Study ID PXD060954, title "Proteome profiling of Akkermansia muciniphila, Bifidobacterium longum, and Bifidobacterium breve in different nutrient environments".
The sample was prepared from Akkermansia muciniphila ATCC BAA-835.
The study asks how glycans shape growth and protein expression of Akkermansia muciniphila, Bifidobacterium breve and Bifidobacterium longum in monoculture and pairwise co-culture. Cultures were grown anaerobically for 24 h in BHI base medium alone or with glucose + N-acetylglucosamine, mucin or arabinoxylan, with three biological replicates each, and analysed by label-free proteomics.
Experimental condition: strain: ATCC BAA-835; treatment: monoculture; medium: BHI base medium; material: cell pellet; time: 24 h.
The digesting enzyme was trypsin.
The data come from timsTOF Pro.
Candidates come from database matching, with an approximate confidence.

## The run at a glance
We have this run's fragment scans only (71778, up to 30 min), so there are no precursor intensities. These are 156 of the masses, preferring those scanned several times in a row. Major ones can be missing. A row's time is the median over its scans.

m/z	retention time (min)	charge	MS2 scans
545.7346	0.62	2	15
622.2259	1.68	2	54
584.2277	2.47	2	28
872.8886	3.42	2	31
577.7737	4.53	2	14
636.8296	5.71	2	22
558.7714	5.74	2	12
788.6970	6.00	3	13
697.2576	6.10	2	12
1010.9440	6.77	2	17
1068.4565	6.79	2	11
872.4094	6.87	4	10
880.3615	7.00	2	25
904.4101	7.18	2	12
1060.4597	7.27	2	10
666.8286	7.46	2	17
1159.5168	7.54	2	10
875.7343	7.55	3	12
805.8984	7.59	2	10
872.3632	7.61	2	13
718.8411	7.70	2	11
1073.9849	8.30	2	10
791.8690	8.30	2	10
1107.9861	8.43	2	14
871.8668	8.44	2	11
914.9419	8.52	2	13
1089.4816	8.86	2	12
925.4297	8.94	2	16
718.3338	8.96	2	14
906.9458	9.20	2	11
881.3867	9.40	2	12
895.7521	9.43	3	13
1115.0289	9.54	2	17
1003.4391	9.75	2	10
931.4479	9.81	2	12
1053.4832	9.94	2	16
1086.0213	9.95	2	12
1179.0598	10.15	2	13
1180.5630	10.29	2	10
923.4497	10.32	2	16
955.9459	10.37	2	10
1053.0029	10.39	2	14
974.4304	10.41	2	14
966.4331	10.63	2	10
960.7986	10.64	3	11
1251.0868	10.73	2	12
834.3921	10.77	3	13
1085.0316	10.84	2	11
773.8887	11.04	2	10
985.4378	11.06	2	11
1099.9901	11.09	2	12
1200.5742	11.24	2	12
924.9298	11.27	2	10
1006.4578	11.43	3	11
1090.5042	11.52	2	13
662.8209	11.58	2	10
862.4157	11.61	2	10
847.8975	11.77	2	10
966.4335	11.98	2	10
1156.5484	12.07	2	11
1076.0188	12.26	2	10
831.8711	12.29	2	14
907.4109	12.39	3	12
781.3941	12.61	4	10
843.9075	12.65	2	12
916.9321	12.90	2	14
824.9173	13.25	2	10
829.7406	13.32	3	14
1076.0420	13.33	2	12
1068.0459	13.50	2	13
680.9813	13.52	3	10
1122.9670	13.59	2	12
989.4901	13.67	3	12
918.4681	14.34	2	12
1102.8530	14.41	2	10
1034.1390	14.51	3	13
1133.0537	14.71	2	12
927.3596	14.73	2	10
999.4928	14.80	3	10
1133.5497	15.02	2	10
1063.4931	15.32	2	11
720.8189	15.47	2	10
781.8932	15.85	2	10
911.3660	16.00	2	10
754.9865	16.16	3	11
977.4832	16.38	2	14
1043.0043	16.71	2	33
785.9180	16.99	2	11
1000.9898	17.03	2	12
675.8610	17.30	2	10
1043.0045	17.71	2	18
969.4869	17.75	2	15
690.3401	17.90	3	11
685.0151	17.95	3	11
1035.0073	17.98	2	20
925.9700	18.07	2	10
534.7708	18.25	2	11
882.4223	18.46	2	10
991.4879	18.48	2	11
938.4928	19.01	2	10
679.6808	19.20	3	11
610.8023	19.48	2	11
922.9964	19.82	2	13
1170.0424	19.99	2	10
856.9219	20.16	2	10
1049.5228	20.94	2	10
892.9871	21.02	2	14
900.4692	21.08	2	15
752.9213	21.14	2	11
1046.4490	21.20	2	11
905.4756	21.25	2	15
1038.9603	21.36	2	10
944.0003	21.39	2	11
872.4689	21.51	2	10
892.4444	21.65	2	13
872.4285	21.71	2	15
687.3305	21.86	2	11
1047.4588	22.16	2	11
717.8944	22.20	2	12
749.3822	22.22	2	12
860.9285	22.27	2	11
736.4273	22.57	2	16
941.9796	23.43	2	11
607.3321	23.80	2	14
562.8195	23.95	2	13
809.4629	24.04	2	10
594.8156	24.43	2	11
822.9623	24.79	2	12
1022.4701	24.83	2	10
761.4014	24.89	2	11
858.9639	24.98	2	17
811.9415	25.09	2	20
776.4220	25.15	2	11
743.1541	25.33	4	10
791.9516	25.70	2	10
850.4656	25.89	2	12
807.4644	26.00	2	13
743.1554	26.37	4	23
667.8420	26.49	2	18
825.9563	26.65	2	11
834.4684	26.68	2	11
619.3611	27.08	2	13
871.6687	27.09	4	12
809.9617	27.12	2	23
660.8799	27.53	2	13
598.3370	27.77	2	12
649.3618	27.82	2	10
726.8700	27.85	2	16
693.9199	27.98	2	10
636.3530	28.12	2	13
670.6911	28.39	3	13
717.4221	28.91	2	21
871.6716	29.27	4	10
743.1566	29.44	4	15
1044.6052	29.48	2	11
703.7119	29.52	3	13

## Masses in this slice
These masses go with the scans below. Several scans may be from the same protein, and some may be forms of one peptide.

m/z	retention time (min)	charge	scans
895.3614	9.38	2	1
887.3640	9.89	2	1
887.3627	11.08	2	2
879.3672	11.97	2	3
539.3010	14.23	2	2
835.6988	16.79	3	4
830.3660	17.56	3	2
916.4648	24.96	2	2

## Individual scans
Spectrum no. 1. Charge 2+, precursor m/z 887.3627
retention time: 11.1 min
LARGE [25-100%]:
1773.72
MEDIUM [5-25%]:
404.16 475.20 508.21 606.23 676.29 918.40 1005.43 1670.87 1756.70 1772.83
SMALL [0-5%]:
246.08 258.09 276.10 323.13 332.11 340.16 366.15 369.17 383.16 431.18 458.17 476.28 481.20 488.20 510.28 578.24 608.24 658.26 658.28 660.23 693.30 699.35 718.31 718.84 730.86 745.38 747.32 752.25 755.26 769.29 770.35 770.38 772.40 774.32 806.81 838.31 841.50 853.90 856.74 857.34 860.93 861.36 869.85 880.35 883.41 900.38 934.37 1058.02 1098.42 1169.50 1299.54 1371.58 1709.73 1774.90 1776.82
Likeliest peptide: M[+15.9949]QQAMYSGNAPADMDK
Certainty: 99%
Alternative assignments: none
Peak assignments:
mz,ion
258.09,b2-H2O
276.10,b2
404.16,b3
431.18,y8^2
458.17,b4-NH3
475.20,b4
508.21,y4
578.24,a5
606.23,b5
658.28,y6-H2O
676.29,y6
747.32,y7
769.29,b6
838.31,b7-H2O
900.38,y9-H2O
918.40,y9
1005.43,y10
1098.42,b10
1299.54,y12
1773.72,prec

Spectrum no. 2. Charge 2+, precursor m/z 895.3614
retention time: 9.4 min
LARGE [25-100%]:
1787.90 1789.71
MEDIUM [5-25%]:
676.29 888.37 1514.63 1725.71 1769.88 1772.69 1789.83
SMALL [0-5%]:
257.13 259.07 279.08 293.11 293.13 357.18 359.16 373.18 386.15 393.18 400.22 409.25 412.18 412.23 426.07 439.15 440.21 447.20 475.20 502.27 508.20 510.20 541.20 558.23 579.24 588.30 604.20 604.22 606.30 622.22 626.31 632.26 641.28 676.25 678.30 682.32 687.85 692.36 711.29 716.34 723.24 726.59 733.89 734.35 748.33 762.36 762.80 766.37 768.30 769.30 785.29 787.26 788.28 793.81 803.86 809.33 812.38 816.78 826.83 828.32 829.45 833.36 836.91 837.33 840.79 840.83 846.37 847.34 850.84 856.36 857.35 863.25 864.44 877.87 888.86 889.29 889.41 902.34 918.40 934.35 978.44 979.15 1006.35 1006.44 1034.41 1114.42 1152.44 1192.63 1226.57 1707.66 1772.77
Relative to scan 1, this peptide measures about 16.00 Da heavier. The peaks in common include scan 1's b4, y4, y6 and y9. Moved by the same mass: scan 1's b5 to 622.22, b6 to 785.29, b10 to 1114.42.
Likeliest peptide: M[+15.9949]QQAM[+15.9949]YSGNAPADMDK
Certainty: 90%
Alternative assignments: none
Peak assignments:
mz,ion
259.07,b2-NH3
386.15,b3-H2O
393.18,y3
447.20,a4
475.20,b4
508.20,y4
579.24,y5
604.22,b5-H2O
622.22,b5
676.29,y6
785.29,b6
918.40,y9
1114.42,b10
1514.63,y14
1789.71,prec

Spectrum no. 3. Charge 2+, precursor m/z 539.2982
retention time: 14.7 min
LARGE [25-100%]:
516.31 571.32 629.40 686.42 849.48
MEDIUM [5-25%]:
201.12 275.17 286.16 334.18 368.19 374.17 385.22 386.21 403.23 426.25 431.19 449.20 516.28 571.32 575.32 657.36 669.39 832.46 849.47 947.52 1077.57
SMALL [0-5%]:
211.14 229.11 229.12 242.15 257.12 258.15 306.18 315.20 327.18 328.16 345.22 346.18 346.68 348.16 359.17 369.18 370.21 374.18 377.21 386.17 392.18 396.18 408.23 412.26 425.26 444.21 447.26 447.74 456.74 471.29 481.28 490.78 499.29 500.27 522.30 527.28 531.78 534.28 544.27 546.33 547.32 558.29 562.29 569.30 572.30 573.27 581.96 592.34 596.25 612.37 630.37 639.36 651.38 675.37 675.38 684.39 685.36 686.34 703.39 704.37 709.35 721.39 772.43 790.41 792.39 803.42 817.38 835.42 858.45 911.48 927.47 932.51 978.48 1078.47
Likeliest peptide: EVYGILQQK
Certainty: 99%
Alternative assignments: none
Peak assignments:
mz,ion
201.12,a2
229.12,b2
257.12,int QQ
275.17,y2
315.20,y5^2
334.18,int YGI
370.21,int LQQ
374.17,b3-H2O
385.22,y3-H2O
386.21,y3-NH3
392.18,b3
403.23,y3
431.19,b4-H2O
447.26,int YGIL
449.20,b4
499.29,y4-NH3
516.31,y4
544.27,b5-H2O
562.29,b5
612.37,y5-NH3
629.40,y5
657.36,b6-H2O
669.39,y6-NH3
675.37,b6
686.42,y6
803.42,b7
832.46,y7-NH3
849.48,y7
Likely co-fragmented peptide: IKEEIAASSLPEAVR, 3+, precursor 538.30. Ions: y3 345.22, b4 500.27, y5 571.32, b6 684.39

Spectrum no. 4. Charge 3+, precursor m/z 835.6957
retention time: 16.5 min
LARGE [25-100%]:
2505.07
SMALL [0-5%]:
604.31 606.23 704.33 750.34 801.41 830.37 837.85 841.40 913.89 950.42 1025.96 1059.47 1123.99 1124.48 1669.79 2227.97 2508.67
Likeliest peptide: MQQAM[+15.9949]YSGNAPADMDKFVEEAR
Certainty: 55%
Alternative assignments: none
Peak assignments:
mz,ion
606.23,b5
704.33,y12^2
950.42,y17^2
1059.47,y19^2
2227.97,y20-H2O
2505.07,prec

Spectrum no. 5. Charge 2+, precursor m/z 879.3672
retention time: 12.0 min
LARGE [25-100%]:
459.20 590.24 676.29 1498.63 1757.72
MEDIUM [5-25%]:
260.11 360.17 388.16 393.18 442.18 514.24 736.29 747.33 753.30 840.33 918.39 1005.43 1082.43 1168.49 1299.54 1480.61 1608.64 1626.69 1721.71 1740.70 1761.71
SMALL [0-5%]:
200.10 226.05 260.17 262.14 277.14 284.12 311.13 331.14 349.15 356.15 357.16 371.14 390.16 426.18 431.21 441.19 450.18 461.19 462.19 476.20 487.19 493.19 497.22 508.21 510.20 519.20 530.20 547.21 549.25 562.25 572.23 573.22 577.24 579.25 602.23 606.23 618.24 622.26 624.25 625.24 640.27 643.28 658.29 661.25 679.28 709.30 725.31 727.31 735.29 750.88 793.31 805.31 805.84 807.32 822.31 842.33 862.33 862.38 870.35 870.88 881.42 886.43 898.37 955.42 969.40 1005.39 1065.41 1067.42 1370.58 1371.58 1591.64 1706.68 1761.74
Compared with scan 1, the neutral mass is about 15.99 Da lighter. The peaks in common include that scan's y4, y6, y7, y9, y10 and y12. Moved by the same mass: that scan's b2 to 260.11, b3 to 388.16, b4 to 459.20, b5 to 590.24, b6 to 753.30.
Likeliest peptide: MQQAMYSGNAPADMDK
Certainty: 99%
Alternative assignments: none
Peak assignments:
mz,ion
200.10,int QA
260.11,b2
262.14,y2
284.12,int PAD
331.14,int QAM
360.17,a3
371.14,b3-NH3
388.16,b3
393.18,y3
431.21,a4
441.19,b4-H2O
442.18,b4-NH3
459.20,b4
508.21,y4
562.25,a5
572.23,b5-H2O
573.22,b5-NH3
579.25,y5
590.24,b5
658.29,y6-H2O
676.29,y6
725.31,a6
735.29,b6-H2O
736.29,b6-NH3
747.33,y7
753.30,b6
840.33,b7
870.35,prec-H2O^2
918.39,y9
1005.43,y10
1065.41,b10-NH3
1082.43,b10
1168.49,y11
1299.54,y12
1370.58,y13
1371.58,y13 13C
1480.61,y14-H2O
1498.63,y14
1626.69,y15
1757.72,prec

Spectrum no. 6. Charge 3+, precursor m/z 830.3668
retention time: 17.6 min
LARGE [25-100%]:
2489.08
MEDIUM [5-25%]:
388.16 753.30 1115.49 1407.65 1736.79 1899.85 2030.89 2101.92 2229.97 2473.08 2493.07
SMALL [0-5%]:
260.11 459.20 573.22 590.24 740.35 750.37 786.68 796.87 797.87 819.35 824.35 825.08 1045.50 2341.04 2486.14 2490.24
Against scan 5, this peptide measures about 731.36 Da heavier. Recurring here: scan 5's b2, b3, b4, b5 and b6. Shifted by that mass: scan 5's y6 to 1407.65 (y12 here), y10 to 1736.79 (y16 here), y11 to 1899.85 (y17 here), y12 to 2030.89 (y18 here), y13 to 2101.92 (y19 here).
Likeliest peptide: MQQAMYSGNAPADMDKFVEEAR
Certainty: 90%
Alternative assignments: none
Peak assignments:
mz,ion
260.11,b2
388.16,b3
459.20,b4
573.22,b5-NH3
590.24,b5
750.37,y6
753.30,b6
786.68,y21^3
796.87,y14^2
824.35,prec-H2O^3
1115.49,y20^2
1407.65,y12
1736.79,y16
1899.85,y17
2030.89,y18
2101.92,y19
2229.97,y20
2341.04,y21-NH3
2489.08,prec

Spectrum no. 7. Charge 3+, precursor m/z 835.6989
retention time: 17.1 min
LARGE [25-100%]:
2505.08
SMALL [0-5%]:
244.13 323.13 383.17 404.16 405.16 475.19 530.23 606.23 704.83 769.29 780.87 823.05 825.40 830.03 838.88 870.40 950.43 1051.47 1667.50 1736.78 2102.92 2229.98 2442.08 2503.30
Against scan 6, this peptide measures about 16.00 Da heavier. Recurring here: scan 6's y16 and y20. Shifted by that mass: scan 6's b3 to 404.16, b4 to 475.19, b5 to 606.23, b6 to 769.29.
Likeliest peptide: M[+15.9949]QQAMYSGNAPADMDKFVEEAR
Certainty: 90%
Alternative assignments: none
Peak assignments:
mz,ion
404.16,b3
475.19,b4
606.23,b5
769.29,b6
825.40,y15^2
830.03,prec-NH3^3
950.43,y17^2
1051.47,y19^2
1736.78,y16
2229.98,y20
2505.08,prec

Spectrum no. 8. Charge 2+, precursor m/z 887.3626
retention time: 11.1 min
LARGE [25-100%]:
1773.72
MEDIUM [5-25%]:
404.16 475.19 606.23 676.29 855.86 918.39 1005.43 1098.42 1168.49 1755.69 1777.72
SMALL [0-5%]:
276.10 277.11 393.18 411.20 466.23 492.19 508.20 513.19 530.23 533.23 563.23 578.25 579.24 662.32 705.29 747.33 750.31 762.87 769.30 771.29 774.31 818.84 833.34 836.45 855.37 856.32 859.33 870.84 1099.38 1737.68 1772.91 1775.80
Same precursor as scan 1 and at about the same time. Recurring here: that scan's b5, b6, b10, y4, y6, y7, y9 and y10.
Likeliest peptide: M[+15.9949]QQAMYSGNAPADMDK
Certainty: 99%
Alternative assignments: none
Peak assignments:
mz,ion
276.10,b2
393.18,y3
404.16,b3
411.20,b4-CH4SO
475.19,b4
508.20,y4
579.24,y5
606.23,b5
676.29,y6
705.29,b6-CH4SO
747.33,y7
769.30,b6
856.32,b7
918.39,y9
1005.43,y10
1098.42,b10
1168.49,y11
1773.72,prec

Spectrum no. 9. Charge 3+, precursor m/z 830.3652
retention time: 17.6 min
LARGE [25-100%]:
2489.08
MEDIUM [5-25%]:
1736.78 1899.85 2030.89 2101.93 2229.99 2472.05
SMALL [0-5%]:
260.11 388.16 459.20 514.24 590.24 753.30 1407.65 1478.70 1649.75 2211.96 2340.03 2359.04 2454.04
Same precursor as scan 6 and at about the same time. Recurring here: that scan's b5, b6, y12, y16, y17, y18, y19 and y20.
Likeliest peptide: MQQAMYSGNAPADMDKFVEEAR
Certainty: 90%
Alternative assignments: none
Peak assignments:
mz,ion
260.11,b2
388.16,b3
459.20,b4
590.24,b5
753.30,b6
1407.65,y12
1478.70,y13
1649.75,y15
1736.78,y16
1899.85,y17
2030.89,y18
2101.93,y19
2211.96,y20-H2O
2229.99,y20
2340.03,y21-H2O
2489.08,prec

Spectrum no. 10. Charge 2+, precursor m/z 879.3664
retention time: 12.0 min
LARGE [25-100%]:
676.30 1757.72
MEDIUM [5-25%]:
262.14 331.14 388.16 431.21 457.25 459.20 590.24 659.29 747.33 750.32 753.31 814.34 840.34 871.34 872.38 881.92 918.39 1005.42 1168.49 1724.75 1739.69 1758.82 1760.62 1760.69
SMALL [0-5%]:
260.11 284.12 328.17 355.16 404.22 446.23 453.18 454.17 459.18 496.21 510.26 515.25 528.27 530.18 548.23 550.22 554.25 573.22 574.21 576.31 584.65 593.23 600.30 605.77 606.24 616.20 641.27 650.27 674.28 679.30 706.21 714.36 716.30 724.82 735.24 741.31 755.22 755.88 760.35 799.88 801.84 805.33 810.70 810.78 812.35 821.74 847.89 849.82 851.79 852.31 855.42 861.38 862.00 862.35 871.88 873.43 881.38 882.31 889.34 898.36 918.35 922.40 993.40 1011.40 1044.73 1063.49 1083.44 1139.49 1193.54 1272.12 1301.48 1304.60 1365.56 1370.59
The same precursor as scan 5 and at about the same time. The peaks in common include scan 5's b7, y2, y6, y7, y9, y10, y11 and y13.
Likeliest peptide: MQQAMYSGNAPADMDK
Certainty: 99%
Alternative assignments: none
Peak assignments:
mz,ion
260.11,b2
262.14,y2
284.12,int PAD
331.14,int QAM
355.16,int APAD
388.16,b3
431.21,a4
453.18,int AMYS
459.20,b4
573.22,b5-NH3
590.24,b5
641.27,y12-H2O^2
650.27,y12^2
676.30,y6
741.31,y14-NH3^2
747.33,y7
753.31,b6
805.33,y15-NH3^2
840.34,b7
861.38,y8
918.39,y9
993.40,b9-H2O
1005.42,y10
1011.40,b9
1168.49,y11
1365.56,b13
1370.59,y13
1757.72,prec

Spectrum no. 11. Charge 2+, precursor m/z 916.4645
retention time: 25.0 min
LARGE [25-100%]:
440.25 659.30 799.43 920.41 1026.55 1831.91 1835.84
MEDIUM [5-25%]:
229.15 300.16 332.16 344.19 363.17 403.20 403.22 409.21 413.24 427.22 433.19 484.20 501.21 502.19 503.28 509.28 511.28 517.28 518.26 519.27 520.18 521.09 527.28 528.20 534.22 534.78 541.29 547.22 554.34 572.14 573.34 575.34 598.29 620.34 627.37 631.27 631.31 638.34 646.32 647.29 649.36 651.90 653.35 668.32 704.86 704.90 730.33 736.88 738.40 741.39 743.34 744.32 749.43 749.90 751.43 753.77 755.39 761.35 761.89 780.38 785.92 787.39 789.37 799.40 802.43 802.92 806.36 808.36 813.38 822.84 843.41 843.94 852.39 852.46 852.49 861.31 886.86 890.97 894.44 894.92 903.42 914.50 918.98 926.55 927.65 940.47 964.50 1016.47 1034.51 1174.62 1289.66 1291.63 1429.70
Likeliest peptide: LADMLDFNLPEAVVER
Certainty: 90%
Alternative assignments: none
Peak assignments:
mz,ion
300.16,b3
403.22,y3
573.34,y5
631.31,a6
659.30,b6
799.43,y7
806.36,b7
920.41,b8
1016.47,b9-NH3
1026.55,y9
1429.70,b13
1831.91,prec

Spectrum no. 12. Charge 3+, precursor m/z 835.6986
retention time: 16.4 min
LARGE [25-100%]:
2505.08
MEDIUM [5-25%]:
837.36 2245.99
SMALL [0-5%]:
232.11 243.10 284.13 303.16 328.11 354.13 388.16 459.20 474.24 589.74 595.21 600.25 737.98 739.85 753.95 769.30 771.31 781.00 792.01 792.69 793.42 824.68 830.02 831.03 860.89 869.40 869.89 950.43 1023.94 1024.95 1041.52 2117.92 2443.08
Compared with scan 6, the neutral mass is about 16.00 Da heavier. The peaks in common include scan 6's b3 and b4. Moved by the same mass: scan 6's b6 to 769.30, y19 to 2117.92, y20 to 2245.99.
Likeliest peptide: MQQAM[+15.9949]YSGNAPADMDKFVEEAR
Certainty: 90%
Alternative assignments: none
Peak assignments:
mz,ion
232.11,a2
388.16,b3
459.20,b4
739.85,y13^2
769.30,b6
830.02,prec-NH3^3
950.43,y17^2
1023.94,y18^2
2117.92,y19
2245.99,y20
2505.08,prec

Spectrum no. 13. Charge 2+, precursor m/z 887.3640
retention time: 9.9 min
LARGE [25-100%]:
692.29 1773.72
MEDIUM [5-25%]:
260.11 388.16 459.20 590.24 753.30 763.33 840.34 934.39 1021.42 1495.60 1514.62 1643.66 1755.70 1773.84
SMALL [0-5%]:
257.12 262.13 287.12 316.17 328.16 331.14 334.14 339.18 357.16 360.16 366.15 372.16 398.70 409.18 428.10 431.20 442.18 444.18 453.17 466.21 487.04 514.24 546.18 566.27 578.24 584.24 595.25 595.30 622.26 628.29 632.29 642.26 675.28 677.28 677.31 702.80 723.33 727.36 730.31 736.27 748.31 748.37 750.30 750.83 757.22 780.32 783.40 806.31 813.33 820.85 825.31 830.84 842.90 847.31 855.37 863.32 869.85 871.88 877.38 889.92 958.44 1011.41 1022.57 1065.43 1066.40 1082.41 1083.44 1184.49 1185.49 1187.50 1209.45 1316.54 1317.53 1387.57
Against scan 5, this peptide measures about 15.99 Da heavier. Recurring here: scan 5's b2, b3, b4, b5, b6 and b7. Shifted by that mass: scan 5's y3 to 409.18, y5 to 595.25, y6 to 692.29, y7 to 763.33, y9 to 934.39.
Likeliest peptide: MQQAMYSGNAPADM[+15.9949]DK
Certainty: 99%
Alternative assignments: none
Peak assignments:
mz,ion
257.12,int QQ
260.11,b2
328.16,int QQA
331.14,int QAM
366.15,int AMY
388.16,b3
409.18,y3
442.18,b4-NH3
459.20,b4
584.24,y11-NH3^2
590.24,b5
595.25,y5
628.29,y6-CH4SO
692.29,y6
736.27,b6-NH3
753.30,b6
763.33,y7
813.33,y15-NH3^2
840.34,b7
855.37,prec-CH4SO^2
877.38,y8
934.39,y9
1011.41,b9
1021.42,y10
1065.43,b10-NH3
1184.49,y11
1185.49,y11 13C
1514.62,y14
1773.72,prec

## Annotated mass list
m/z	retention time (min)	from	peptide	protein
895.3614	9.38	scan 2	M[+15.9949]QQAM[+15.9949]YSGNAPADMDK	tig
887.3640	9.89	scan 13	MQQAMYSGNAPADM[+15.9949]DK	tig
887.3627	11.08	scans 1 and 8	M[+15.9949]QQAMYSGNAPADMDK	tig
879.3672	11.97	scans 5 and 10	MQQAMYSGNAPADMDK	tig
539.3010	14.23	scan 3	EVYGILQQK	tig
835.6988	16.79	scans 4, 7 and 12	M[+15.9949]QQAMYSGNAPADMDKFVEEAR	tig
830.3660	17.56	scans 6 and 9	MQQAMYSGNAPADMDKFVEEAR	tig
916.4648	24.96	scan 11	LADMLDFNLPEAVVER	tig

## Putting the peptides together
- Scans 1, 2, 3, 5, 6, 7, 8, 9, 10, 11, 12 and 13: 4 peptides of Trigger factor (tig, B2UQZ3). These scans cover residues 302-348 of its 436 residues. Scan 4 may belong here too.